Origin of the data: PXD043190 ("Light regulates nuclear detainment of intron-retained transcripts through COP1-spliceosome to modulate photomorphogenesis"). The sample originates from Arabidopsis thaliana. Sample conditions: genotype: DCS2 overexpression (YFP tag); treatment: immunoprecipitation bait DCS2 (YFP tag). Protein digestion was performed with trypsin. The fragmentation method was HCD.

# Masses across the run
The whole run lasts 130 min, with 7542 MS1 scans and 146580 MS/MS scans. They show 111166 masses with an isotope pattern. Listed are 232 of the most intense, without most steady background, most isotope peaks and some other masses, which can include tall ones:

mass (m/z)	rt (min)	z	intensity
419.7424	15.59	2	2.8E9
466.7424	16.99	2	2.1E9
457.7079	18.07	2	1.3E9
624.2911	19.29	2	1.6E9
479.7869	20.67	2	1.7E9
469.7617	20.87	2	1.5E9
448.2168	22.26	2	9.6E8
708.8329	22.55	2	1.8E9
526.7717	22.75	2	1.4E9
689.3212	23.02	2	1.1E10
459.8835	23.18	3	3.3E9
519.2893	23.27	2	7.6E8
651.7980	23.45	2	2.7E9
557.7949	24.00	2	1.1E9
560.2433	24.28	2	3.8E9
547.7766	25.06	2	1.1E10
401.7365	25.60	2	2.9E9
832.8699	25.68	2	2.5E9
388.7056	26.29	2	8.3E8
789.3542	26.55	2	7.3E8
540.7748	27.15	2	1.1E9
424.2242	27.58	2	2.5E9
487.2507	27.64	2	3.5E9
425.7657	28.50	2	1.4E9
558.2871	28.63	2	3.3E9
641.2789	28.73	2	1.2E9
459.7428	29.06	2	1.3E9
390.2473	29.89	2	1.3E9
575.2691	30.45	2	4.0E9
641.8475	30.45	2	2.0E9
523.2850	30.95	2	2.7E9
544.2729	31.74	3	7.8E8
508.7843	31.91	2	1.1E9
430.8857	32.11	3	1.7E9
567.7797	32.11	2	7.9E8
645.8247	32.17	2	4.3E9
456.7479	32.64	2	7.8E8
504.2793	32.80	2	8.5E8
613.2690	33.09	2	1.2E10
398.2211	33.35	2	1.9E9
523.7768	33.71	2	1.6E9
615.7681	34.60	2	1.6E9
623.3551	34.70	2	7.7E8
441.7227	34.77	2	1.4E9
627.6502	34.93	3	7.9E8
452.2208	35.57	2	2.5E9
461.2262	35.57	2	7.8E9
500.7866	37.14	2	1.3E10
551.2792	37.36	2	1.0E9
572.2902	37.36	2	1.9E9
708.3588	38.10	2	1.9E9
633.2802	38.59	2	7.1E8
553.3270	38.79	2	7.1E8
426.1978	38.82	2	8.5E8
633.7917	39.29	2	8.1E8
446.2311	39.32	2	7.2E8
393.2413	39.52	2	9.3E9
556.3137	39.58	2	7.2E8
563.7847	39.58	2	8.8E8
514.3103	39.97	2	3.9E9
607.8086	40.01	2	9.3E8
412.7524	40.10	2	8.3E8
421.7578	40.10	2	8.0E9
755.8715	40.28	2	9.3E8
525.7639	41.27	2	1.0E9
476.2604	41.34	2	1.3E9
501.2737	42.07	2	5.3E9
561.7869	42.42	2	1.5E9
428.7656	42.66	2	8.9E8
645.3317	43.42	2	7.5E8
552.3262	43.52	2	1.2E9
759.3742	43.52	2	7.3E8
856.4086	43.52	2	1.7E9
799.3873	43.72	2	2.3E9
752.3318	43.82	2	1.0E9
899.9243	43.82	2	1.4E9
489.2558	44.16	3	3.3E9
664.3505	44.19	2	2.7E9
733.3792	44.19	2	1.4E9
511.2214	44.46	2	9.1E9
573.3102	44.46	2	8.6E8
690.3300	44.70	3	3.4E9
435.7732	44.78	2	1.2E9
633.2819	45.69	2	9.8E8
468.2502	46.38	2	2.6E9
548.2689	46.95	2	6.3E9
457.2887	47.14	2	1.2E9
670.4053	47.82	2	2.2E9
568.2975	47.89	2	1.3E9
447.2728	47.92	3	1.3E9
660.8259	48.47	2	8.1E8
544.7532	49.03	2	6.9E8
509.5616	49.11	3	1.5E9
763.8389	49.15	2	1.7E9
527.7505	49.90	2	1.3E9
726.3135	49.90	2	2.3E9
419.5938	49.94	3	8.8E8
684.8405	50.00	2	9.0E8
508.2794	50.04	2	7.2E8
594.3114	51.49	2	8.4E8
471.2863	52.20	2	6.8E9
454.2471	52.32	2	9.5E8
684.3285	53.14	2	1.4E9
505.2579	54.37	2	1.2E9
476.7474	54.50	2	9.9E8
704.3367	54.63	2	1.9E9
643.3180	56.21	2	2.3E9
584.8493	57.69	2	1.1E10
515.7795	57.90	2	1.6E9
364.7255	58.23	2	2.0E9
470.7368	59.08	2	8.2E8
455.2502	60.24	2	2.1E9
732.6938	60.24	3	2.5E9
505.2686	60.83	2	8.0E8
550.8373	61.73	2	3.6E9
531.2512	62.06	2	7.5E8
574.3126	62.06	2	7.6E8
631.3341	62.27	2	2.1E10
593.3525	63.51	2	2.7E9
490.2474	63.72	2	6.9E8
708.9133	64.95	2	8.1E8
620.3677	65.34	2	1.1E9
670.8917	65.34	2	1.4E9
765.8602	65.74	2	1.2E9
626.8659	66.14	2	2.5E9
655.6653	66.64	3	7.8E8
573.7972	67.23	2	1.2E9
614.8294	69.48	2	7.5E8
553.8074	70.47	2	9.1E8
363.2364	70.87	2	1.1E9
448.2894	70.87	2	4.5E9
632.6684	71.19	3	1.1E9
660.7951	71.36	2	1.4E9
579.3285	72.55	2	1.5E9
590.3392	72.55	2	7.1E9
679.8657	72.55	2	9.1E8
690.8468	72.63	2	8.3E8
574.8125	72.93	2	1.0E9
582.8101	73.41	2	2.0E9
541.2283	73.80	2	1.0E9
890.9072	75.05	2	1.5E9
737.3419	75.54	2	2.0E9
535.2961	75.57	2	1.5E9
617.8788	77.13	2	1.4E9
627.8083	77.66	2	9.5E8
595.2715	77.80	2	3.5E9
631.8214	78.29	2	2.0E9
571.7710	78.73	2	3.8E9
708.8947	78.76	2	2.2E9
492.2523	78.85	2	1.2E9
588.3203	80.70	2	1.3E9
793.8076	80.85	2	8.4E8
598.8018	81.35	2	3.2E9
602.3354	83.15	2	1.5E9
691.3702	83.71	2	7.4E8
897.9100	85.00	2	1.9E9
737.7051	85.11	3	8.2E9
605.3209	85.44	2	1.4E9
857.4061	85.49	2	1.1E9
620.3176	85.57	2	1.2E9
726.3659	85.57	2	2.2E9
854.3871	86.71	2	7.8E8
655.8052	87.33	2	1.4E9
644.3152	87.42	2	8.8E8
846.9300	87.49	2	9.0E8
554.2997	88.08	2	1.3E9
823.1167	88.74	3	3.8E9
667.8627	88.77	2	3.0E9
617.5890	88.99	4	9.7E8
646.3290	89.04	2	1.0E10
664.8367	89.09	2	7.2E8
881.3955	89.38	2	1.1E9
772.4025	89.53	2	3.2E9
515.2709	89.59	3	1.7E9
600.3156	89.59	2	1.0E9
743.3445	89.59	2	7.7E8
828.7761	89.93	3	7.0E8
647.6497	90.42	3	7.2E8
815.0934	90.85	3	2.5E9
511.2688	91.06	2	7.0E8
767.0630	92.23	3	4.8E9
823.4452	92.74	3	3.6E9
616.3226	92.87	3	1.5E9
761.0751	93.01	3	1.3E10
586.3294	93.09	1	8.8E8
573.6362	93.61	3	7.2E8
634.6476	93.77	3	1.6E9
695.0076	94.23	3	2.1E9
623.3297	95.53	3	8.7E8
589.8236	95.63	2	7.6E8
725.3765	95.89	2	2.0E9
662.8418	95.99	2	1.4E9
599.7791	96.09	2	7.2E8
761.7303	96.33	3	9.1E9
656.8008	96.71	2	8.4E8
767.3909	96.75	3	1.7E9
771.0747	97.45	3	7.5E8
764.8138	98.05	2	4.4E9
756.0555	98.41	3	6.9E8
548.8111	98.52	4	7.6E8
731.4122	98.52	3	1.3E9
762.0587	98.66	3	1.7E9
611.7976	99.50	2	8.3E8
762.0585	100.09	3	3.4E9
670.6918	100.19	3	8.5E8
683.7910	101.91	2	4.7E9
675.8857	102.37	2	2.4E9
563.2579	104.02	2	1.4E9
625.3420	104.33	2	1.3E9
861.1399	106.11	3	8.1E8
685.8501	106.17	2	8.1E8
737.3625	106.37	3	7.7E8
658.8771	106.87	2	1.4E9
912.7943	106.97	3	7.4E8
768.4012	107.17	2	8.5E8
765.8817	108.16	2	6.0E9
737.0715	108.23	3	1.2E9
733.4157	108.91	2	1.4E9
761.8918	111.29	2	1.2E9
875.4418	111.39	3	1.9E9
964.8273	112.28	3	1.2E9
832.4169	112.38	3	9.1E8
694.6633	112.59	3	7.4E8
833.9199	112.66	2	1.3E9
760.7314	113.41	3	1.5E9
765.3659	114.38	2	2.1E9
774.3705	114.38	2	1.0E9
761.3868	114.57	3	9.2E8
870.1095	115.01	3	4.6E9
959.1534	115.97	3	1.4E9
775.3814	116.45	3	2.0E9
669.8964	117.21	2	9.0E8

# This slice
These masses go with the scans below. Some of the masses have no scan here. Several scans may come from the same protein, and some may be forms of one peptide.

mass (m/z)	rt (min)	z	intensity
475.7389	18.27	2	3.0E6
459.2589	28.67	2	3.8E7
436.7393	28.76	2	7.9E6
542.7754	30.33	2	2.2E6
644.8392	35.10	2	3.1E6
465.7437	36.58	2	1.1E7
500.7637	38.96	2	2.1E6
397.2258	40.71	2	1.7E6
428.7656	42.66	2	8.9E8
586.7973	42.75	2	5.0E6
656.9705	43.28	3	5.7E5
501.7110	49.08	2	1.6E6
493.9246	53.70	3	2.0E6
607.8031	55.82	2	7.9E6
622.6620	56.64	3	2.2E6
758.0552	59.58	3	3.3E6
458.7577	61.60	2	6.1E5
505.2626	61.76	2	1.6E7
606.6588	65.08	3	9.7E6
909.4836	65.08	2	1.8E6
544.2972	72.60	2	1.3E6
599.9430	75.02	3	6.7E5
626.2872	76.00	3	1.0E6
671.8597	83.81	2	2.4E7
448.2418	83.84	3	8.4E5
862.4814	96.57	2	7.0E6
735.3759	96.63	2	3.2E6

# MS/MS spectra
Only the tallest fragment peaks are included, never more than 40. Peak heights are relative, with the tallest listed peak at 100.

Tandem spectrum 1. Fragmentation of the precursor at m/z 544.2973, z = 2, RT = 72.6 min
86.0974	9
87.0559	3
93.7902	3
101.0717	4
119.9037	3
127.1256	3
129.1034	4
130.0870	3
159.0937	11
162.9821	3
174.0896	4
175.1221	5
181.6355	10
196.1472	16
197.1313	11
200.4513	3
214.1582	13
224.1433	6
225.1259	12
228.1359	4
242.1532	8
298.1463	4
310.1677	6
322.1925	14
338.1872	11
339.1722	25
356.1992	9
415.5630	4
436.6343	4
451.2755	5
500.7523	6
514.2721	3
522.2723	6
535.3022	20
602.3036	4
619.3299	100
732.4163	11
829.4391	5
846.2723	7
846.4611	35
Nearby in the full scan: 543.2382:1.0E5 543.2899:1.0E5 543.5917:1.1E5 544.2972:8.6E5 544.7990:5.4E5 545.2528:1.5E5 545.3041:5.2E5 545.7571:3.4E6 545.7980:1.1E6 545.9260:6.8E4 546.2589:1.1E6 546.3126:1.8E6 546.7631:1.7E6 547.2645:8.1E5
Putative IDs:
  QLNIPAEFR | 99%
Source protein: Acetylglutamate kinase, chloroplastic (NAGK, Q9SCL7)
Annotated peaks:
  86.0974 L/I immonium
  87.0559 N immonium
  101.0717 a1
  175.1221 y1
  214.1582 a2
  224.1433 b2-H2O
  225.1259 b2-NH3
  228.1359 LN internal
  242.1532 b2
  298.1463 PAE internal
  310.1677 y5²⁺
  322.1925 y2
  338.1872 b3-H2O
  339.1722 b3-NH3
  356.1992 b3
  451.2755 b4-H2O
  522.2723 y4
  535.3022 p-H2O²⁺
  602.3036 y5-NH3
  619.3299 y5
  732.4163 y6
  829.4391 y7-NH3
  846.4611 y7

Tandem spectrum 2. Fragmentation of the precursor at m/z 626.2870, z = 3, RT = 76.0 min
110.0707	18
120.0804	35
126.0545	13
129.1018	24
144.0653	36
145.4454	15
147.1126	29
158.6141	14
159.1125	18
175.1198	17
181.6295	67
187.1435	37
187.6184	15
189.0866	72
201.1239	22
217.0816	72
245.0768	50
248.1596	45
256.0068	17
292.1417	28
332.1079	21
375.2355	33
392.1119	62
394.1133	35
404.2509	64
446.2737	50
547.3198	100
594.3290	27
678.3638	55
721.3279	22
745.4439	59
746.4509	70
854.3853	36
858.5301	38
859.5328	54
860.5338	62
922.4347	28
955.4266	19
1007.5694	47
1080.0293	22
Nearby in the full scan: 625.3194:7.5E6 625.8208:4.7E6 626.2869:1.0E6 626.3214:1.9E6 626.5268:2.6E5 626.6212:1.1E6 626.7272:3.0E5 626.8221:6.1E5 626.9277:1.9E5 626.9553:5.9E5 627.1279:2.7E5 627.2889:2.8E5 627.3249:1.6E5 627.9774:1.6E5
Putative IDs:
  DTPGHVNFSDEMTASLR | 99%
Source protein: 110 kDa U5 small nuclear ribonucleoprotein component CLO (CLO, Q9LNC5)
Annotated peaks:
  110.0707 H immonium
  120.0804 F immonium
  175.1198 y1
  189.0866 a2
  217.0816 b2
  292.1417 PGH internal
  332.1079 SDE internal
  375.2355 y3
  446.2737 y4
  547.3198 y5
  678.3638 y6
  721.3279 b7
  922.4347 y8
  955.4266 b9

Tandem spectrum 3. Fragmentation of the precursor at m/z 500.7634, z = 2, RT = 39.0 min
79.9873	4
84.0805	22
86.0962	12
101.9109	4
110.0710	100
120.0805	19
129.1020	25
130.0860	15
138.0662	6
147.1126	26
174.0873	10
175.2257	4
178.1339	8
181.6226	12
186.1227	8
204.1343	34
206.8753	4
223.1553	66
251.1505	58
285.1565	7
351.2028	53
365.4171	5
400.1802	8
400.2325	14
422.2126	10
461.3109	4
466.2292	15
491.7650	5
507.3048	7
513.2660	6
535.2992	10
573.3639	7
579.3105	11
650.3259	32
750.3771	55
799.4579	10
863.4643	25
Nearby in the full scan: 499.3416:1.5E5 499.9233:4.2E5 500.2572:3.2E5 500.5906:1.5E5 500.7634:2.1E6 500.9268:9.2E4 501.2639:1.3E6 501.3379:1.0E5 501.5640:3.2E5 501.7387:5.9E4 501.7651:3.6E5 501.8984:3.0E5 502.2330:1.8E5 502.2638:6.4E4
Putative IDs:
  HLGNIDFGK | 99%
Source protein: Myosin-5 (XI-1, Q39160)
Annotated peaks:
  84.0805 K-NH3 immonium
  86.0962 L/I immonium
  110.0710 H immonium
  120.0805 F immonium
  129.1020 y1-H2O
  130.0860 y1-NH3
  147.1126 y1
  186.1227 y2-H2O
  204.1343 y2
  223.1553 a2
  251.1505 b2
  285.1565 LGN internal
  351.2028 y3
  400.1802 GNID internal
  422.2126 b4
  466.2292 y4
  507.3048 a5
  535.2992 b5
  579.3105 y5
  650.3259 b6
  750.3771 y7
  863.4643 y8

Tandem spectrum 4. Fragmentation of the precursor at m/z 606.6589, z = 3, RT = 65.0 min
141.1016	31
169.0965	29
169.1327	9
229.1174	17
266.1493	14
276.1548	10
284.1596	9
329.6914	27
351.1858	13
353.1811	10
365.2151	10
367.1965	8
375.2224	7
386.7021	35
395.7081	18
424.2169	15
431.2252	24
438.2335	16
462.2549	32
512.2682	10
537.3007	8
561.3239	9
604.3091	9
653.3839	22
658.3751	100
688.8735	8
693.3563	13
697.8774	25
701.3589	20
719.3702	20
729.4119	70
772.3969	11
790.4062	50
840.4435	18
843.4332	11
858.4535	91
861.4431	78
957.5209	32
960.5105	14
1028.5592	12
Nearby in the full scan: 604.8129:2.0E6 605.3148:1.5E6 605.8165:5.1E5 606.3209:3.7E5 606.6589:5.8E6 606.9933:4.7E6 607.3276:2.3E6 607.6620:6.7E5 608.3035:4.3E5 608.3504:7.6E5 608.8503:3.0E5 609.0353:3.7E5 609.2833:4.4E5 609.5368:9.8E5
Putative IDs:
  APPASPPTAAVEAPVSVEK | 90%
  PAPASPPTAAVEAPVSVEK | 5%
These differ by one swap of neighbours.
Source protein: Dihydrolipoyllysine-residue acetyltransferase component 5 of pyruvate dehydrogenase complex, chloroplastic (EMB3003, Q9C8P0)
Annotated peaks under the best match:
  141.1016 a2
  169.0965 b2
  229.1174 VE internal
  266.1493 b3
  276.1548 y2
  284.1596 PVS internal
  329.6914 y6²⁺
  353.1811 PPAS internal
  367.1965 PPTA internal
  375.2224 y3
  424.2169 b5
  438.2335 PPTAA internal
  462.2549 y4
  512.2682 PVSVE internal
  537.3007 PPTAAV internal
  561.3239 y5
  658.3751 y6
  688.8735 y14-H2O²⁺
  697.8774 y14²⁺
  701.3589 b8-H2O
  719.3702 b8
  729.4119 y7
  772.3969 b9-H2O
  790.4062 b9
  840.4435 y8-H2O
  843.4332 b10-H2O
  858.4535 y8
  861.4431 b10
  957.5209 y9
  960.5105 b11
  1028.5592 y10

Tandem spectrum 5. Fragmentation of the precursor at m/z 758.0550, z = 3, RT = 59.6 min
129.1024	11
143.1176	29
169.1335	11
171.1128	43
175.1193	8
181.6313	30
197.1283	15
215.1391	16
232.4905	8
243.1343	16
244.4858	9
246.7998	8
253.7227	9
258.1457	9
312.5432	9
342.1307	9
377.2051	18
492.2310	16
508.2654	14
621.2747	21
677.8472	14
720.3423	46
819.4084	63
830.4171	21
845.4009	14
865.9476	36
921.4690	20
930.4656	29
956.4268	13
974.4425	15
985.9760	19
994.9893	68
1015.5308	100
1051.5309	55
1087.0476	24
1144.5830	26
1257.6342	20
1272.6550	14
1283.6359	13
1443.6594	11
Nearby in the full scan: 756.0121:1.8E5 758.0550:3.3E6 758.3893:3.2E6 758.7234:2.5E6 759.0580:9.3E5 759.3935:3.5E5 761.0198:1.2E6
Putative IDs:
  VAIEEASSVNKEPVVVEDTEK | 99%
Source protein: Myosin-5 (XI-1, Q39160)
Annotated peaks:
  129.1024 y1-H2O
  143.1176 a2
  169.1335 PV-CO internal
  171.1128 b2
  197.1283 PV internal
  215.1391 IE-CO internal
  243.1343 IE internal
  258.1457 y2-H2O
  377.2051 y3
  492.2310 y4
  508.2654 y9²⁺
  621.2747 y5
  677.8472 b13²⁺
  720.3423 y6
  819.4084 y7
  865.9476 y16²⁺
  921.4690 y17-H2O²⁺
  930.4656 y17²⁺
  985.9760 y18-H2O²⁺
  994.9893 y18²⁺
  1015.5308 y9
  1051.5309 y19²⁺
  1087.0476 y20²⁺
  1144.5830 y10
  1257.6342 b12

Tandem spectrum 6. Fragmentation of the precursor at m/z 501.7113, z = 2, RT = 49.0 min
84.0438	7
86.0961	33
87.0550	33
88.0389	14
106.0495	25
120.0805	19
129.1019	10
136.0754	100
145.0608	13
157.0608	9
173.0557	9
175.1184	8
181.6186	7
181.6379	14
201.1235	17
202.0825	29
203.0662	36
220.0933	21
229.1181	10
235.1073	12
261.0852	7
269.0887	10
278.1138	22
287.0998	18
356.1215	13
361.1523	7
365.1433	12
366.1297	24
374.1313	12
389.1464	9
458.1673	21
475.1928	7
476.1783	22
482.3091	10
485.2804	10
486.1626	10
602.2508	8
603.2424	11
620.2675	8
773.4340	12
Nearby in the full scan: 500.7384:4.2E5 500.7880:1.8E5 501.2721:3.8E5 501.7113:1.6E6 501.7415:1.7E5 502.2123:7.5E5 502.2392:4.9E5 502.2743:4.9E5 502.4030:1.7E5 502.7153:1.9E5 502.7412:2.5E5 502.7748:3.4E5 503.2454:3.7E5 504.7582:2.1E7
Putative IDs:
  DGNSFVYNS | 99%
Source protein: Dihydrolipoyllysine-residue acetyltransferase component 5 of pyruvate dehydrogenase complex, chloroplastic (EMB3003, Q9C8P0)
Annotated peaks:
  87.0550 N immonium
  88.0389 a1
  106.0495 y1
  120.0805 F immonium
  136.0754 Y immonium
  145.0608 a2
  173.0557 b2
  202.0825 y2-H2O
  203.0662 y2-NH3
  220.0933 y2
  235.1073 SF internal
  269.0887 b3-H2O
  278.1138 YN internal
  287.0998 b3
  356.1215 b4-H2O
  365.1433 y3-H2O
  366.1297 y3-NH3
  374.1313 b4
  603.2424 b6-NH3
  620.2675 b6

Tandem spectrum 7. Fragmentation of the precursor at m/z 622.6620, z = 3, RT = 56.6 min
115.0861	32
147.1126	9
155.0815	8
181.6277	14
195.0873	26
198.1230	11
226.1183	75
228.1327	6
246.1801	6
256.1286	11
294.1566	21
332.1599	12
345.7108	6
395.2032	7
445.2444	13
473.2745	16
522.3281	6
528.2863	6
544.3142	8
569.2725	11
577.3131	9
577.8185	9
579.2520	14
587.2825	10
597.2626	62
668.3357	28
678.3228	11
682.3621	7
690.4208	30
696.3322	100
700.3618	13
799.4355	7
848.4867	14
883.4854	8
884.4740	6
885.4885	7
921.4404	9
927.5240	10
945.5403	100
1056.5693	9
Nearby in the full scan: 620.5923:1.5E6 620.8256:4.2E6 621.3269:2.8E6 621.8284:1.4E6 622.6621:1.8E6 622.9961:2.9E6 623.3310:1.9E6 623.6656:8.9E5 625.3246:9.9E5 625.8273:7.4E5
Putative IDs:
  GHVTSDVPQPGTPAYIVK | 99%
Source protein: 110 kDa U5 small nuclear ribonucleoprotein component CLO (CLO, Q9LNC5)
Annotated peaks:
  147.1126 y1
  155.0815 PG internal
  195.0873 b2
  198.1230 PQ-CO internal
  226.1183 PQ internal
  246.1801 y2
  256.1286 PGT internal
  294.1566 b3
  332.1599 PAY internal
  345.7108 y6²⁺
  395.2032 b4
  445.2444 PAYI internal
  473.2745 y9²⁺
  522.3281 y4
  544.3142 PAYIV internal
  577.3131 y11-NH3²⁺
  577.8185 y11-NH3²⁺ iso1
  579.2520 b6-H2O
  587.2825 PGTPAY internal
  597.2626 b6
  668.3357 a7
  678.3228 b7-H2O
  690.4208 y6
  696.3322 b7
  848.4867 y8
  921.4404 b9
  927.5240 y9-H2O
  945.5403 y9
  1056.5693 y10-NH3

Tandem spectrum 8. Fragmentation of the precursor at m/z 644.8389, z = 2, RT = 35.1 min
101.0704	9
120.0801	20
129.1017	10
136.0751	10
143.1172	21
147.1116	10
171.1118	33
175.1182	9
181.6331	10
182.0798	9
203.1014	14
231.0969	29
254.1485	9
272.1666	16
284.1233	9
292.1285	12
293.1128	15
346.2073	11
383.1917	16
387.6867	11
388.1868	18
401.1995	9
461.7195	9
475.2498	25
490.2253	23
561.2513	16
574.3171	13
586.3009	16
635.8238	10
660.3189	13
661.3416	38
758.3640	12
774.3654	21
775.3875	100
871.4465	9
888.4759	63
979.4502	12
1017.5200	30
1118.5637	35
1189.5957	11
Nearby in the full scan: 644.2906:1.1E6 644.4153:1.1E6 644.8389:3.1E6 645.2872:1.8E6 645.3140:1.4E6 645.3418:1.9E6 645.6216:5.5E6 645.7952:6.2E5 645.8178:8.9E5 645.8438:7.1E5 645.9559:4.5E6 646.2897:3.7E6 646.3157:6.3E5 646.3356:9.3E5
Putative IDs:
  VATEINSVEQAK | 99%
Source protein: Magnesium-chelatase subunit ChlI-2, chloroplastic (CHLI2, Q5XF33)
Annotated peaks:
  101.0704 Q immonium
  129.1017 y1-H2O
  143.1172 a2
  147.1116 y1
  171.1118 b2
  203.1014 TE-CO internal
  231.0969 TE internal
  254.1485 b3-H2O
  346.2073 y3
  383.1917 b4-H2O
  401.1995 b4
  475.2498 y4
  574.3171 y5
  586.3009 y11-H2O²⁺
  635.8238 p-H2O²⁺
  661.3416 y6
  758.3640 y7-NH3
  775.3875 y7
  871.4465 y8-NH3
  888.4759 y8
  1017.5200 y9
  1118.5637 y10
  1189.5957 y11

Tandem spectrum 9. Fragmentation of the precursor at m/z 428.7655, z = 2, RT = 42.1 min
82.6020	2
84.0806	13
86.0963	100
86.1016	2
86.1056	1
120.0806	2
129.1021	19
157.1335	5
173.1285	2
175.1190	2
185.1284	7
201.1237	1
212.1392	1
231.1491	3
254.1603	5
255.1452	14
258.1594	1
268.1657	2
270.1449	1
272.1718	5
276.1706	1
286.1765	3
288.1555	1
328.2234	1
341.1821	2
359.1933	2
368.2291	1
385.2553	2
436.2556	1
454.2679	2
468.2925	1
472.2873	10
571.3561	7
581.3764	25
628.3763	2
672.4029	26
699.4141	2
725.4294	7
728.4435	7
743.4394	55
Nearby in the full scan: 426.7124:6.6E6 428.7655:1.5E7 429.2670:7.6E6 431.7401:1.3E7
Putative IDs:
  ALTVSRPI | 98%
Source protein: BLOC-1-related complex subunit 5 (At5g66290, A0A1P8BC04)
Annotated peaks:
  86.0963 L/I immonium
  157.1335 a2
  173.1285 TV-CO internal
  185.1284 b2
  201.1237 TV internal
  254.1603 RP internal
  268.1657 b3-H2O
  270.1449 TVS-H2O internal
  286.1765 b3
  288.1555 TVS internal
  368.2291 y3-NH3
  385.2553 y3
  454.2679 b5-H2O
  472.2873 y4
  571.3561 y5
  628.3763 b6
  672.4029 y6
  725.4294 b7

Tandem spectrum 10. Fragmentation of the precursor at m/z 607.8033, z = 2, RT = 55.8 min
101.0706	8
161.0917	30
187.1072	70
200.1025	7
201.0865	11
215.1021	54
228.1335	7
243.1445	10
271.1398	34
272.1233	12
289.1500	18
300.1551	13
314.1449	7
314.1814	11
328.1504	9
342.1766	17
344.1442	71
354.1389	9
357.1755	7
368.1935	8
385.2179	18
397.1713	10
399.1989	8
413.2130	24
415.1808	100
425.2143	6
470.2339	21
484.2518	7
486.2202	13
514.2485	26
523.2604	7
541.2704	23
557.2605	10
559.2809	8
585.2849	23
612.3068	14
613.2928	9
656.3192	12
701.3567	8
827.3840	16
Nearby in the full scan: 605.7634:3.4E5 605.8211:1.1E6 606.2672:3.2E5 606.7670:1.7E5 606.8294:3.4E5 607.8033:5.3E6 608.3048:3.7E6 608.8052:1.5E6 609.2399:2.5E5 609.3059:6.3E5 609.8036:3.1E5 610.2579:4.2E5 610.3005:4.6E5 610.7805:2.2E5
Putative IDs:
  DVEAVAAGGGVQAA | 99%
Source protein: Dihydrolipoyllysine-residue acetyltransferase component 5 of pyruvate dehydrogenase complex, chloroplastic (EMB3003, Q9C8P0)
Annotated peaks:
  101.0706 Q immonium
  161.0917 y2
  187.1072 a2
  200.1025 QA internal
  201.0865 EA internal
  215.1021 b2
  228.1335 VQ internal
  271.1398 y3-H2O
  272.1233 y3-NH3
  289.1500 y3
  300.1551 VEA internal
  342.1766 GGVQ internal
  344.1442 b3
  397.1713 b4-H2O
  415.1808 b4
  514.2485 b5
  559.2809 y7
  585.2849 b6
  613.2928 y8-NH3
  656.3192 b7
  701.3567 y9
  827.3840 b10

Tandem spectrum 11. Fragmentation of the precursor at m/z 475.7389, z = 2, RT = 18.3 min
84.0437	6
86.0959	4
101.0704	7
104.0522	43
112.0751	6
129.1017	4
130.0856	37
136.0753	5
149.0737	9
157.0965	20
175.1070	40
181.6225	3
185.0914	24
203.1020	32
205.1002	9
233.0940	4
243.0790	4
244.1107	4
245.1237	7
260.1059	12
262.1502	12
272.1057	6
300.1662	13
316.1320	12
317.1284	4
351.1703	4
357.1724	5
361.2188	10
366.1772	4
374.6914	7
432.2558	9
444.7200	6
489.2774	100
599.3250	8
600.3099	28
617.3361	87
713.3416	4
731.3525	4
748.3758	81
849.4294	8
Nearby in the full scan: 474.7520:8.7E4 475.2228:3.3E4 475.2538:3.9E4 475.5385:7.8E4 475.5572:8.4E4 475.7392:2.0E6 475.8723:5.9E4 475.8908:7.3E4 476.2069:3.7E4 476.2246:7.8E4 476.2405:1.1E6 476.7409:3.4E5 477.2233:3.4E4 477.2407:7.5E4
Putative IDs:
  TTMQGAVSR | 99%
Source protein: Dihydrolipoyllysine-residue acetyltransferase component 5 of pyruvate dehydrogenase complex, chloroplastic (EMB3003, Q9C8P0)
Annotated peaks:
  84.0437 Q-NH3 immonium
  101.0704 Q immonium
  104.0522 M immonium
  175.1070 a2
  185.0914 b2-H2O
  203.1020 b2
  205.1002 TM-CO internal
  233.0940 TM internal
  245.1237 y2-NH3
  260.1059 MQ internal
  262.1502 y2
  300.1662 y6-H2O²⁺
  316.1320 b3-H2O
  317.1284 MQG internal
  361.2188 y3
  366.1772 y7-NH3²⁺
  374.6914 y7²⁺
  432.2558 y4
  489.2774 y5
  599.3250 y6-H2O
  600.3099 y6-NH3
  617.3361 y6
  731.3525 y7-NH3
  748.3758 y7
  849.4294 y8

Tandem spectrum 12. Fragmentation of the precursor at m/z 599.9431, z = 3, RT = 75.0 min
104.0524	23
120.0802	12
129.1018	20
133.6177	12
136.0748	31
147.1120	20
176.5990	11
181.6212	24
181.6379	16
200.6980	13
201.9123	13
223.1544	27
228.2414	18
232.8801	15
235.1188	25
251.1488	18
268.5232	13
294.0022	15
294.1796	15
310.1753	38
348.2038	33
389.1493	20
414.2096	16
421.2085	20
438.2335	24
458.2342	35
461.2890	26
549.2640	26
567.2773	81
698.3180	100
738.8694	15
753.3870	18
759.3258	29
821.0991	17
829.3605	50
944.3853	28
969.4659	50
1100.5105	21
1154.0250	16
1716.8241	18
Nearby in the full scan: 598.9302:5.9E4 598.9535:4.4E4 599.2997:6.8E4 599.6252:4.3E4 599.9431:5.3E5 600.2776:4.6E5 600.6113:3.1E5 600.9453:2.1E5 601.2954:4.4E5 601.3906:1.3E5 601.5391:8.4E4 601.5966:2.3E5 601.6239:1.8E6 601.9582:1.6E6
Putative IDs:
  LPHIYETDMMEQYK | 99%
Source protein: Myosin-5 (XI-1, Q39160)
Annotated peaks:
  104.0524 M immonium
  129.1018 y1-H2O
  136.0748 Y immonium
  147.1120 y1
  223.1544 HI-CO internal
  235.1188 PH internal
  251.1488 HI internal
  310.1753 y2
  348.2038 b3
  389.1493 MEQ internal
  421.2085 y3-NH3
  438.2335 y3
  461.2890 b4
  549.2640 y4-H2O
  567.2773 y4
  698.3180 y5
  753.3870 b6
  829.3605 y6
  944.3853 y7
  969.4659 b8
  1100.5105 b9

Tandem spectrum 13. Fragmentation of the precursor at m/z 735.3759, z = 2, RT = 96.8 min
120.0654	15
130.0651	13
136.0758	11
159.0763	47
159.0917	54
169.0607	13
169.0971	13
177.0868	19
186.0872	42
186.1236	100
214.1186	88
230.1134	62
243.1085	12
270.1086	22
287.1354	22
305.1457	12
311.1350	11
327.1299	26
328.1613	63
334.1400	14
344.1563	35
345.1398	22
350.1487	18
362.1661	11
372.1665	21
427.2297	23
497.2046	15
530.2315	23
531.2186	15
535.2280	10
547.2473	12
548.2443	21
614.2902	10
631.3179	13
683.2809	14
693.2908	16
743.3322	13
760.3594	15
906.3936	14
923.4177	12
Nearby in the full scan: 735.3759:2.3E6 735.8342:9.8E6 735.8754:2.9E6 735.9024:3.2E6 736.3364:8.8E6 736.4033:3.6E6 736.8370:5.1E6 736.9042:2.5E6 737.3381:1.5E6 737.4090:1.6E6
Putative IDs:
  DQVTAEDVGIVIPN | 40%
Source protein: Magnesium-chelatase subunit ChlI-2, chloroplastic (CHLI2, Q5XF33), if the peptide is right
Annotated peaks:
  230.1134 y2

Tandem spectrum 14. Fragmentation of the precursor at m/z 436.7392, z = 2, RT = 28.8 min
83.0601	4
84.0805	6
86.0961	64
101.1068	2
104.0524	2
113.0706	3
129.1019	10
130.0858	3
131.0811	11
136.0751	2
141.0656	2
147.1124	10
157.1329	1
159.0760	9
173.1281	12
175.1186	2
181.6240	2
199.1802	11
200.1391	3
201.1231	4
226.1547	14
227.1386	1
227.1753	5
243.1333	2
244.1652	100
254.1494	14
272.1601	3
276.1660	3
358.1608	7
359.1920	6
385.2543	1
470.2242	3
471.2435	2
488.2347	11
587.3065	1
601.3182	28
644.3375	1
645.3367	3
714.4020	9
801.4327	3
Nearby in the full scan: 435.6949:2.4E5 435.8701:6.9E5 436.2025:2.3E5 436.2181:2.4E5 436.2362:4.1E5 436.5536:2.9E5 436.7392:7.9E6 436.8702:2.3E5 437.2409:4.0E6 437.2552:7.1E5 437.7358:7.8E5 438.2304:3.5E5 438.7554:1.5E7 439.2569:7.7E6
Putative IDs:
  ASIIEDPK | 99%
Source protein: Dihydrolipoyllysine-residue acetyltransferase component 5 of pyruvate dehydrogenase complex, chloroplastic (EMB3003, Q9C8P0)
Annotated peaks:
  84.0805 K-NH3 immonium
  86.0961 L/I immonium
  101.1068 K immonium
  129.1019 y1-H2O
  130.0858 y1-NH3
  131.0811 a2
  141.0656 b2-H2O
  147.1124 y1
  159.0760 b2
  173.1281 SI-CO internal
  199.1802 II-CO internal
  201.1231 SI internal
  226.1547 y2-H2O
  227.1386 y2-NH3
  227.1753 II internal
  243.1333 IE internal
  244.1652 y2
  254.1494 b3-H2O
  272.1601 b3
  358.1608 IED internal
  359.1920 y3
  470.2242 y4-H2O
  471.2435 IIED internal
  488.2347 y4
  601.3182 y5
  714.4020 y6
  801.4327 y7

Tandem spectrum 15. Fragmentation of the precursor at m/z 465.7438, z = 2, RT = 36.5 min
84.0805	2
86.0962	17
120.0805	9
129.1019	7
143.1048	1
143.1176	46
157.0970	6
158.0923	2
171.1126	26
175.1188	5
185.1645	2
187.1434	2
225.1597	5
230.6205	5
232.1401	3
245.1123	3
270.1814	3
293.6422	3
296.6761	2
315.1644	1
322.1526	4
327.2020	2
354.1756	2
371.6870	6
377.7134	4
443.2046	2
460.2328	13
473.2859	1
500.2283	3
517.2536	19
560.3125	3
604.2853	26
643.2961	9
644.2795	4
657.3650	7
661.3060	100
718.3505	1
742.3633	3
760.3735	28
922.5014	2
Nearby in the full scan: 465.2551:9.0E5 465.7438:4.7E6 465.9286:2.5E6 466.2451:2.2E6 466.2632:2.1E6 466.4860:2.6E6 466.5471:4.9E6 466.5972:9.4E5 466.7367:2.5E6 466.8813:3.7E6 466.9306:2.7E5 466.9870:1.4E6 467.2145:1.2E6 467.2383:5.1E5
Putative IDs:
  GLVGSGPMGR | 99%
Source protein: Dihydrolipoyllysine-residue acetyltransferase component 5 of pyruvate dehydrogenase complex, chloroplastic (EMB3003, Q9C8P0)
Annotated peaks:
  86.0962 L/I immonium
  129.1019 VG-CO internal
  143.1176 a2
  157.0970 VG internal
  158.0923 y1-NH3
  171.1126 b2
  175.1188 y1
  232.1401 y2
  270.1814 b3
  293.6422 y6-H2O²⁺
  322.1526 y7-H2O²⁺
  327.2020 b4
  371.6870 y8-H2O²⁺
  443.2046 y4-NH3
  460.2328 y4
  500.2283 y5-NH3
  517.2536 y5
  604.2853 y6
  643.2961 y7-H2O
  644.2795 y7-NH3
  661.3060 y7
  742.3633 y8-H2O
  760.3735 y8

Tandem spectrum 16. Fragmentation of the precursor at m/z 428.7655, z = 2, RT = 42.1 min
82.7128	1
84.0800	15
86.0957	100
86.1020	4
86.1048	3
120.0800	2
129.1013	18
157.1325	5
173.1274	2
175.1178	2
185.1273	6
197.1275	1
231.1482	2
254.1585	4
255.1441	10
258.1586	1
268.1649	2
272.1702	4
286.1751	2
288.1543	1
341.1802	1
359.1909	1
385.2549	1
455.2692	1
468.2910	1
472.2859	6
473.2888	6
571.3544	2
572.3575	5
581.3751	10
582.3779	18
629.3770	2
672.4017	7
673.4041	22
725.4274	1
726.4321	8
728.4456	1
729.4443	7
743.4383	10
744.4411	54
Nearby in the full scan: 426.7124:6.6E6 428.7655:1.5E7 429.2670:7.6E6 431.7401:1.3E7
The same precursor as scan 9 and at about the same time. Shared peaks include that scan's b2, b3, b7, y3, y5 and y6.
Putative IDs:
  ALTVSRPI | 55%
Source protein: BLOC-1-related complex subunit 5 (At5g66290, A0A1P8BC04), if the peptide is right
Annotated peaks:
  86.0957 L/I immonium
  157.1325 a2
  185.1273 b2
  268.1649 b3-H2O
  286.1751 b3
  288.1543 TVS internal
  385.2549 y3
  571.3544 y5
  672.4017 y6
  725.4274 b7

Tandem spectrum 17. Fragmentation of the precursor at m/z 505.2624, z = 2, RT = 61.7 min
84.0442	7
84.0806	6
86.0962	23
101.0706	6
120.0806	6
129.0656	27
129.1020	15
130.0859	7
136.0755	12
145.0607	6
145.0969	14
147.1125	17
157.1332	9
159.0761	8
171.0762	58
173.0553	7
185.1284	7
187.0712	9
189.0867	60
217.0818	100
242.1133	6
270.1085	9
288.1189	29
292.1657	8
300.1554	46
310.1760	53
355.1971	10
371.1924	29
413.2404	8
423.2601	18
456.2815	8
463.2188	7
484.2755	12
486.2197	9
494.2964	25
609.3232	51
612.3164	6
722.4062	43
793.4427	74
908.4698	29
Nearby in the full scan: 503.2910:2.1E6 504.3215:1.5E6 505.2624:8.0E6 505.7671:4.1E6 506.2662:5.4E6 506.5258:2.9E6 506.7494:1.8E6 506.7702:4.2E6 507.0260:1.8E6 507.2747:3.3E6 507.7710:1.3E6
Putative IDs:
  TDALDALYK | 99%
Source protein: Dihydrolipoyllysine-residue acetyltransferase component 5 of pyruvate dehydrogenase complex, chloroplastic (EMB3003, Q9C8P0)
Annotated peaks:
  84.0806 K-NH3 immonium
  86.0962 L/I immonium
  129.1020 y1-H2O
  130.0859 y1-NH3
  136.0755 Y immonium
  147.1125 y1
  157.1332 AL-CO internal
  159.0761 DA-CO internal
  185.1284 AL internal
  187.0712 DA internal
  189.0867 a2
  217.0818 b2
  270.1085 b3-H2O
  288.1189 b3
  292.1657 y2-H2O
  300.1554 DAL internal
  310.1760 y2
  371.1924 ALDA internal
  413.2404 LDAL internal
  423.2601 y3
  463.2188 DALY internal
  494.2964 y4
  609.3232 y5
  722.4062 y6
  793.4427 y7
  908.4698 y8

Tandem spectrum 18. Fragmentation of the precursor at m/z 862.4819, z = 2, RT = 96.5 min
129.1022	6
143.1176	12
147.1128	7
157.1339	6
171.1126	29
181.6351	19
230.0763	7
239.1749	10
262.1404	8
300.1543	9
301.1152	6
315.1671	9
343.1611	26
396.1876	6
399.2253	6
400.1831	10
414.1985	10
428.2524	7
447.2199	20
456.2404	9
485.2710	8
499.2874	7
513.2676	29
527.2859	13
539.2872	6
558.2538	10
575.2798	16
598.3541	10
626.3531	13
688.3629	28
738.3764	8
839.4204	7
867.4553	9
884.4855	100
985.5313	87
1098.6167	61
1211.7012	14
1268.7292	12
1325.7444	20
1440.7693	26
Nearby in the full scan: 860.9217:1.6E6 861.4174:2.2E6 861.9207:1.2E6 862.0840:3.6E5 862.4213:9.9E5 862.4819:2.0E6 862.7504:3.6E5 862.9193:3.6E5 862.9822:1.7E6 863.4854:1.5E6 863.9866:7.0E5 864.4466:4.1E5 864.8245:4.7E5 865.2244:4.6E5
Putative IDs:
  VAIDGGLITPVLQNADK | 99%
Source protein: Dihydrolipoyllysine-residue acetyltransferase component 5 of pyruvate dehydrogenase complex, chloroplastic (EMB3003, Q9C8P0)
Annotated peaks:
  129.1022 y1-H2O
  143.1176 a2
  147.1128 y1
  171.1126 b2
  230.0763 DGG internal
  262.1404 y2
  300.1543 AID internal
  301.1152 NAD internal
  315.1671 y3-H2O
  343.1611 IDGG internal
  399.2253 b4
  447.2199 y4
  485.2710 a6
  513.2676 b6
  558.2538 y5-NH3
  575.2798 y5
  598.3541 a7
  626.3531 b7
  688.3629 y6
  867.4553 y8-NH3
  884.4855 y8
  985.5313 y9
  1098.6167 y10
  1211.7012 y11
  1268.7292 y12
  1325.7444 y13
  1440.7693 y14

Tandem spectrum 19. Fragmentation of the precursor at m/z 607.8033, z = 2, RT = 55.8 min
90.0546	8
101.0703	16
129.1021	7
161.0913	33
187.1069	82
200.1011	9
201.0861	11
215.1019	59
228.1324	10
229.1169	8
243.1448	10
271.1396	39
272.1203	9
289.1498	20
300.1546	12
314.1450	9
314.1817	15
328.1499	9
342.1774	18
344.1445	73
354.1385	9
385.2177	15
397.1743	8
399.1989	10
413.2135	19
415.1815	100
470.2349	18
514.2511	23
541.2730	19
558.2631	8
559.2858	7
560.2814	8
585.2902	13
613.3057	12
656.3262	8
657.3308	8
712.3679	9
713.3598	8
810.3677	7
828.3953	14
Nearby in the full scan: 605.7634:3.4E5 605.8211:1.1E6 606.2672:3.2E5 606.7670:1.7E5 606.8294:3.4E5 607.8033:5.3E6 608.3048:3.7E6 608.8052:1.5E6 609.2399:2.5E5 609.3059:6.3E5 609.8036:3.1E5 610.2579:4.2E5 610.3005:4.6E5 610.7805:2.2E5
Same precursor as scan 10 and at about the same time. The peaks in common include scan 10's b3, b4, b5, b6, b7, y2, y3 and y7.
Putative IDs:
  DVEAVAAGGGVQAA | 99%
Source protein: Dihydrolipoyllysine-residue acetyltransferase component 5 of pyruvate dehydrogenase complex, chloroplastic (EMB3003, Q9C8P0)
Annotated peaks:
  90.0546 y1
  101.0703 Q immonium
  161.0913 y2
  187.1069 a2
  200.1011 QA internal
  201.0861 EA internal
  215.1019 b2
  228.1324 VQ internal
  229.1169 VE internal
  271.1396 y3-H2O
  272.1203 y3-NH3
  289.1498 y3
  300.1546 VEA internal
  342.1774 GGVQ internal
  344.1445 b3
  397.1743 b4-H2O
  415.1815 b4
  514.2511 b5
  559.2858 y7
  585.2902 b6
  656.3262 b7

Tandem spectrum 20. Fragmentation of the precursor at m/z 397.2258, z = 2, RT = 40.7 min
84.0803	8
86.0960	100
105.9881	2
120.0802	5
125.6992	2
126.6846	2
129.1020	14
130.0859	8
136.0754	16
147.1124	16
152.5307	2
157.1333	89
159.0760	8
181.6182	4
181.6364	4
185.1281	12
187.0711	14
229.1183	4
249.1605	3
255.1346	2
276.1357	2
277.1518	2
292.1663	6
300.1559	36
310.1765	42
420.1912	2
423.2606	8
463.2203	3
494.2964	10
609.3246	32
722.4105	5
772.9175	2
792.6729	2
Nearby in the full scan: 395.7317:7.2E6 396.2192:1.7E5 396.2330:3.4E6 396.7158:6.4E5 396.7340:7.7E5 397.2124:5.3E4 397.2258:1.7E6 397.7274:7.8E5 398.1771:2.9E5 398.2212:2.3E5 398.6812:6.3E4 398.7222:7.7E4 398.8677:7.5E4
Compared with scan 17, this peptide measures about 216.07 Da lighter. The peaks in common include that scan's y1, y2, y3, y4, y5 and y6.
Putative IDs:
  ALDALYK | 99%
Source protein: Dihydrolipoyllysine-residue acetyltransferase component 5 of pyruvate dehydrogenase complex, chloroplastic (EMB3003, Q9C8P0)
Annotated peaks:
  84.0803 K-NH3 immonium
  86.0960 L/I immonium
  129.1020 y1-H2O
  130.0859 y1-NH3
  136.0754 Y immonium
  147.1124 y1
  157.1333 a2
  159.0760 DA-CO internal
  185.1281 b2
  187.0711 DA internal
  229.1183 LD internal
  292.1663 y2-H2O
  300.1559 b3
  310.1765 y2
  423.2606 y3
  463.2203 DALY internal
  494.2964 y4
  609.3246 y5
  722.4105 y6

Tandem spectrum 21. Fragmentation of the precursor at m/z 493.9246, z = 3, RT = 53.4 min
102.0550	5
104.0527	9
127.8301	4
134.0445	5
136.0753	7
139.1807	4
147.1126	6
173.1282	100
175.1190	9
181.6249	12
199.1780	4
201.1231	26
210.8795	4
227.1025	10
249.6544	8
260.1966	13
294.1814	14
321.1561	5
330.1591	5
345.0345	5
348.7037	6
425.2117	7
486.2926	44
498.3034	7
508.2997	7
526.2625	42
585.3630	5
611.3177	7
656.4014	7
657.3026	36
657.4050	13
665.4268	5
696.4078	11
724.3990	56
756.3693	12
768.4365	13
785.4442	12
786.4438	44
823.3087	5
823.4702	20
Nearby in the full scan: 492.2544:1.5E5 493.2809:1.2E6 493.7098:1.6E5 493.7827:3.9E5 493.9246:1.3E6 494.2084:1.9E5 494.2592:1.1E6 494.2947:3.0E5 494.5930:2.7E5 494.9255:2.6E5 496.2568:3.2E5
Putative IDs:
  LLRDPEVMTSYR | 99%
Source protein: Glycerophosphocholine acyltransferase 1 (GPC1, Q9FJB4)
Annotated peaks:
  102.0550 E immonium
  104.0527 M immonium
  136.0753 Y immonium
  175.1190 y1
  199.1780 a2
  249.6544 b4²⁺
  321.1561 y2-NH3
  425.2117 y3
  498.3034 b4
  526.2625 y4
  657.3026 y5
  696.4078 a6
  724.3990 b6
  756.3693 y6
  823.4702 b7
Another precursor seems to contribute: SIEAVPELK, 2+, precursor 493.28. Ions: y1 147.1126, b2 201.1231, y2 260.1966, y4 486.2926, y5 585.3630, y6 656.4014, y7 785.4442

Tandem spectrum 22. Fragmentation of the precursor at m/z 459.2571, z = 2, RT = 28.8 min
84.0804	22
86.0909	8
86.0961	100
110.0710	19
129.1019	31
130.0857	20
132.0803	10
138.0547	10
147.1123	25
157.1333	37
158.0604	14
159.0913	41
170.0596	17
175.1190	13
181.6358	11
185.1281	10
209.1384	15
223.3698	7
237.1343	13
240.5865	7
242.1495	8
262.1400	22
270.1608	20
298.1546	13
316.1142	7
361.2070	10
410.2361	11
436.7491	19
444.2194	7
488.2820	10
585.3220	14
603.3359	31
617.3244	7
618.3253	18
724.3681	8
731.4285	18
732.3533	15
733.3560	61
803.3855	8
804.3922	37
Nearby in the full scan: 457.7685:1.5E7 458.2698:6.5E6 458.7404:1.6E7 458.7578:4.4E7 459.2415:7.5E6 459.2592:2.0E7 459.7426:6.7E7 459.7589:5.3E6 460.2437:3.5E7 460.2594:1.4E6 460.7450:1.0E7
Putative IDs:
  WKELVDK | 99%
Source protein: Dihydrolipoyllysine-residue acetyltransferase component 5 of pyruvate dehydrogenase complex, chloroplastic (EMB3003, Q9C8P0)
Annotated peaks:
  84.0804 K-NH3 immonium
  86.0961 L/I immonium
  129.1019 y1-H2O
  130.0857 y1-NH3
  147.1123 y1
  159.0913 W immonium
  262.1400 y2
  298.1546 b2-NH3
  361.2070 y3
  444.2194 b3
  585.3220 y5-H2O
  603.3359 y5
  731.4285 y6
Another precursor seems to contribute: LADEALER, 2+, precursor 458.74. Ions: y1 175.1190, b2 185.1281, y4 488.2820, y5 617.3244, y6 732.3533, y7 803.3855

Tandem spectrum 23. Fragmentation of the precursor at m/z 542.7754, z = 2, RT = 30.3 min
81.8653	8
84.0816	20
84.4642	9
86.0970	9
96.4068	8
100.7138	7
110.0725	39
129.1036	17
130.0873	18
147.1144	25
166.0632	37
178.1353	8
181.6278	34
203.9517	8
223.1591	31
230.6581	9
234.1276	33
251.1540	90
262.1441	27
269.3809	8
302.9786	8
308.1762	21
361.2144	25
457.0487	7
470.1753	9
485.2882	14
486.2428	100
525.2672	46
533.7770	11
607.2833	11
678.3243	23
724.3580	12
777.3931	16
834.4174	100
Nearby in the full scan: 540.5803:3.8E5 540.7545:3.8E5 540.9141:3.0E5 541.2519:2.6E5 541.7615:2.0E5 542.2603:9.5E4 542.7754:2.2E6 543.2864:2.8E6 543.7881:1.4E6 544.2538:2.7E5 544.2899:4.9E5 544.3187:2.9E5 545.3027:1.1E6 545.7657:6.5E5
Putative IDs:
  LHGVAMDVDK | 99%
Source protein: 110 kDa U5 small nuclear ribonucleoprotein component CLO (CLO, Q9LNC5) (or a close relative)
Annotated peaks:
  84.0816 K-NH3 immonium
  86.0970 L/I immonium
  110.0725 H immonium
  129.1036 y1-H2O
  130.0873 y1-NH3
  147.1144 y1
  223.1591 a2
  251.1540 b2
  262.1441 y2
  308.1762 b3
  361.2144 y3
  486.2428 y9²⁺
  533.7770 p-H2O²⁺
  607.2833 y5
  678.3243 y6
  724.3580 b7
  777.3931 y7
  834.4174 y8

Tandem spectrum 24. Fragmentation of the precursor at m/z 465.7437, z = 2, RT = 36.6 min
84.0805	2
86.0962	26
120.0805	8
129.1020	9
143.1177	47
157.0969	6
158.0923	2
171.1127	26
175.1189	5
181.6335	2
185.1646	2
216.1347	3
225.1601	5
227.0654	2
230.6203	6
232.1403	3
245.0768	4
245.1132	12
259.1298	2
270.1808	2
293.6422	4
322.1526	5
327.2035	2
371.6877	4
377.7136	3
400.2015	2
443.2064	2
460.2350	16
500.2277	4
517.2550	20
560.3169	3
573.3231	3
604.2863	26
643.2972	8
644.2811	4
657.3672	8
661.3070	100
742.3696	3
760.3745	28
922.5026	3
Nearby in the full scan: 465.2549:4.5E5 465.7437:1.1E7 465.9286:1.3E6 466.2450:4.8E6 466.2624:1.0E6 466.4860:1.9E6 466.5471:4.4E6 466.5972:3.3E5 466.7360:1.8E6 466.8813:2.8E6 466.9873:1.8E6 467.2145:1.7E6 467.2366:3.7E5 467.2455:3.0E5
The same precursor as scan 15 and at about the same time. The peaks in common include scan 15's b4, y1, y2, y4, y5, y6, y7 and y8.
Putative IDs:
  GLVGSGPMGR | 99%
Source protein: Dihydrolipoyllysine-residue acetyltransferase component 5 of pyruvate dehydrogenase complex, chloroplastic (EMB3003, Q9C8P0)
Annotated peaks:
  86.0962 L/I immonium
  129.1020 VG-CO internal
  143.1177 a2
  157.0969 VG internal
  158.0923 y1-NH3
  171.1127 b2
  175.1189 y1
  232.1403 y2
  259.1298 y5²⁺
  270.1808 b3
  293.6422 y6-H2O²⁺
  322.1526 y7-H2O²⁺
  327.2035 b4
  371.6877 y8-H2O²⁺
  443.2064 y4-NH3
  460.2350 y4
  500.2277 y5-NH3
  517.2550 y5
  604.2863 y6
  643.2972 y7-H2O
  644.2811 y7-NH3
  661.3070 y7
  742.3696 y8-H2O
  760.3745 y8

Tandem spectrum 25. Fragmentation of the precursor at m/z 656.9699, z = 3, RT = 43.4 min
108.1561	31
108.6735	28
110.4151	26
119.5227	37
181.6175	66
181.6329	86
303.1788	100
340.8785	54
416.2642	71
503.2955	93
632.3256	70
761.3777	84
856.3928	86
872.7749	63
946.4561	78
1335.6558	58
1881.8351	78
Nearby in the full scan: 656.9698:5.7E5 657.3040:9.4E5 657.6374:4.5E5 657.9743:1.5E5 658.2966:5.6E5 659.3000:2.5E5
Putative IDs:
  GSLNNGDHVENAEESLAGR | 90%
Source protein: Lysine--tRNA ligase, cytoplasmic (At3g11710, Q9ZPI1)
Annotated peaks:
  303.1788 y3
  416.2642 y4
  503.2955 y5
  632.3256 y6
  761.3777 y7
  856.3928 y16²⁺
  946.4561 y9

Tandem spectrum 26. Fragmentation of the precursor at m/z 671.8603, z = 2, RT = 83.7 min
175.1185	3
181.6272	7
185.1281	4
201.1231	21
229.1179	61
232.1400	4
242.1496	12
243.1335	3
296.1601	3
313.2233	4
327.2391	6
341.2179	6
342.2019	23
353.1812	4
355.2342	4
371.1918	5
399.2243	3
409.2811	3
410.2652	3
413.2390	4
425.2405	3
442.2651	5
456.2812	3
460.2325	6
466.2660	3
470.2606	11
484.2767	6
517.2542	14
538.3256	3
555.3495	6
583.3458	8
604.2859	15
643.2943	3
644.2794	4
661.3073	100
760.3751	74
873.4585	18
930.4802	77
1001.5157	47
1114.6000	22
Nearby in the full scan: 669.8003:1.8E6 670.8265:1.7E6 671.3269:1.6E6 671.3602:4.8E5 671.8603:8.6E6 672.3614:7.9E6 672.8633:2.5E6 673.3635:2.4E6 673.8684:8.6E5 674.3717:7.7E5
Compared with scan 15, the neutral mass is about 412.23 Da heavier. Shared peaks include that scan's y1, y2, y4, y5, y6, y7 and y8. Moved by the same mass: that scan's b2 to 583.3458 (b6 here).
Putative IDs:
  VELAGLVGSGPMGR | 99%
Source protein: Dihydrolipoyllysine-residue acetyltransferase component 5 of pyruvate dehydrogenase complex, chloroplastic (EMB3003, Q9C8P0)
Annotated peaks:
  175.1185 y1
  185.1281 LA internal
  201.1231 a2
  229.1179 b2
  232.1400 y2
  242.1496 LAG internal
  243.1335 EL internal
  341.2179 AGLV internal
  342.2019 b3
  355.2342 LAGL internal
  371.1918 ELAG internal
  413.2390 b4
  442.2651 a5
  460.2325 y4
  470.2606 b5
  517.2542 y5
  555.3495 a6
  583.3458 b6
  604.2859 y6
  643.2943 y7-H2O
  644.2794 y7-NH3
  661.3073 y7
  760.3751 y8
  873.4585 y9
  930.4802 y10
  1001.5157 y11
  1114.6000 y12

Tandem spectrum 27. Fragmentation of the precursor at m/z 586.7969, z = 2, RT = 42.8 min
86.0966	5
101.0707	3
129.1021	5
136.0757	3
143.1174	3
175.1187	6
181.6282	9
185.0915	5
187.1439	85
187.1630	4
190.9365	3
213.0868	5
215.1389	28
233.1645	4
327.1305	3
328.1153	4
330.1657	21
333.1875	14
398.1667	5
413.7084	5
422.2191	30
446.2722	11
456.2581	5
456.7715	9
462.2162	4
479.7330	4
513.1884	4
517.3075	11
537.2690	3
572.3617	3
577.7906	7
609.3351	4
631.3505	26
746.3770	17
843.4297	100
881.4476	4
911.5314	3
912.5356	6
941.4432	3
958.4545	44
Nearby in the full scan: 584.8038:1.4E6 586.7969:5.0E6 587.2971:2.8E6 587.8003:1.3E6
Putative IDs:
  TLDPDNAIASR | 99%
Source protein: Myosin-5 (XI-1, Q39160)
Annotated peaks:
  86.0966 L/I immonium
  175.1187 y1
  185.0915 DP-CO internal
  187.1439 a2
  213.0868 DP internal
  215.1389 b2
  327.1305 PDN internal
  328.1153 DPD internal
  330.1657 b3
  333.1875 y3
  398.1667 PDNA internal
  413.7084 y8-NH3²⁺
  422.2191 y8²⁺
  446.2722 y4
  479.7330 y9²⁺
  517.3075 y5
  577.7906 p-H2O²⁺
  631.3505 y6
  746.3770 y7
  843.4297 y8
  958.4545 y9

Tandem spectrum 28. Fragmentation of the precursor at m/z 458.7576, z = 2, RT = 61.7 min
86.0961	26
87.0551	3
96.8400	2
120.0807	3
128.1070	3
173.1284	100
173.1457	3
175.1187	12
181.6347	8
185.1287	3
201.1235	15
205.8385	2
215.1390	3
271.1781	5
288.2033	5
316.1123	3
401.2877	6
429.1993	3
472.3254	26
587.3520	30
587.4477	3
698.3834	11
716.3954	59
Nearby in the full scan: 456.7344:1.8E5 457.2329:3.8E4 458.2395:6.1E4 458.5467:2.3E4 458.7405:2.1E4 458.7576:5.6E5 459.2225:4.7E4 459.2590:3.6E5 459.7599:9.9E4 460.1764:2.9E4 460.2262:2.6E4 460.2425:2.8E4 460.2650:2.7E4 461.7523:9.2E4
Putative IDs:
  SLEDALIR | 99%
Source protein: Myosin-5 (XI-1, Q39160)
Annotated peaks:
  86.0961 L/I immonium
  173.1284 a2
  175.1187 y1
  185.1287 AL internal
  201.1235 b2
  271.1781 y2-NH3
  288.2033 y2
  316.1123 EDA internal
  401.2877 y3
  429.1993 LEDA internal
  472.3254 y4
  587.3520 y5
  698.3834 y6-H2O
  716.3954 y6

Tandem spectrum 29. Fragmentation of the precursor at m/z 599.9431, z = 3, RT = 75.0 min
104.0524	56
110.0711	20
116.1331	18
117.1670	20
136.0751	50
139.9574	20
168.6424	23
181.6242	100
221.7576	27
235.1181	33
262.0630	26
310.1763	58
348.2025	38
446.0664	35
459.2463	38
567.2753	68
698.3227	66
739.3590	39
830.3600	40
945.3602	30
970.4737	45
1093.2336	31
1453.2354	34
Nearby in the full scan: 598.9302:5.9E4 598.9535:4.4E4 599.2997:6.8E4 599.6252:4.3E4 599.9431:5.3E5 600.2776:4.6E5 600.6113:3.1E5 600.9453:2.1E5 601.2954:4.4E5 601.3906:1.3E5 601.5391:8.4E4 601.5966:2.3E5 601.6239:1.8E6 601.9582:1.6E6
Same precursor as scan 12 and at about the same time. Recurring here: scan 12's b3, y2, y4 and y5.
Putative IDs:
  LPHIYETDMMEQYK | 90%
Source protein: Myosin-5 (XI-1, Q39160)
Annotated peaks:
  104.0524 M immonium
  110.0711 H immonium
  136.0751 Y immonium
  310.1763 y2
  348.2025 b3
  567.2753 y4
  698.3227 y5

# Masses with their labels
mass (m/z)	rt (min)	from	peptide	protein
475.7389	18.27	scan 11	TTMQGAVSR	EMB3003
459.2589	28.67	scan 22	WKELVDK	EMB3003
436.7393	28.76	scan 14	ASIIEDPK	EMB3003
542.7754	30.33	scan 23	LHGVAMDVDK	CLO (or a close relative)
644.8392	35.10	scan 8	VATEINSVEQAK	CHLI2
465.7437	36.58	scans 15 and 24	GLVGSGPMGR	EMB3003
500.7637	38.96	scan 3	HLGNIDFGK	XI-1
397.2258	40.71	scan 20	ALDALYK	EMB3003
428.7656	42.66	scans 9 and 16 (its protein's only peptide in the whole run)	ALTVSRPI	BLOC-1-related complex subunit 5 (A0A1P8BC04) (rests on one peptide)
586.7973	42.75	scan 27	TLDPDNAIASR	XI-1
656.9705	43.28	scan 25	GSLNNGDHVENAEESLAGR	At3g11710
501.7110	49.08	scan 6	DGNSFVYNS	EMB3003
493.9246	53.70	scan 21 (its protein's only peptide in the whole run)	LLRDPEVMTSYR	GPC1 (rests on one peptide)
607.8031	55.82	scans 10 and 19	DVEAVAAGGGVQAA	EMB3003
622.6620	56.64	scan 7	GHVTSDVPQPGTPAYIVK	CLO
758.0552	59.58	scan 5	VAIEEASSVNKEPVVVEDTEK	XI-1
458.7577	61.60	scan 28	SLEDALIR	XI-1
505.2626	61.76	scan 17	TDALDALYK	EMB3003
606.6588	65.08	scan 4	APPASPPTAAVEAPVSVEK	EMB3003
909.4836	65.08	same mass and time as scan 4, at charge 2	APPASPPTAAVEAPVSVEK	EMB3003
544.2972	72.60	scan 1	QLNIPAEFR	NAGK
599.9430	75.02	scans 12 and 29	LPHIYETDMMEQYK	XI-1
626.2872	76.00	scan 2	DTPGHVNFSDEMTASLR	CLO
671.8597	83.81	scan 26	VELAGLVGSGPMGR	EMB3003
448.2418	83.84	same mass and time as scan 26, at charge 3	VELAGLVGSGPMGR	EMB3003
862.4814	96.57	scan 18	VAIDGGLITPVLQNADK	EMB3003
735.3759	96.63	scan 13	DQVTAEDVGIVIPN (only a guess)	CHLI2, if the peptide is right

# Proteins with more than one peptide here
- Scans 2, 7 and 23: 3 peptides of 110 kDa U5 small nuclear ribonucleoprotein component CLO (CLO, Q9LNC5). These scans cover residues 215-231, 343-352 and 869-886 of its 987 residues. 1 of the peptides could also come from a close relative.
- Scans 3, 5, 12, 27, 28 and 29: 5 peptides of Myosin-5 (XI-1, Q39160). These scans cover residues 105-118, 325-333, 364-371, 384-394 and 950-970 of its 1520 residues.
- Scans 4, 6, 10, 11, 14, 15, 17, 18, 19, 20, 22, 24 and 26: 11 peptides of Dihydrolipoyllysine-residue acetyltransferase component 5 of pyruvate dehydrogenase complex, chloroplastic (EMB3003, Q9C8P0). These scans cover residues 138-156, 198-211, 216-229, 250-258, 277-285, 318-326, 334-350, 360-366 and 454-461 of its 465 residues.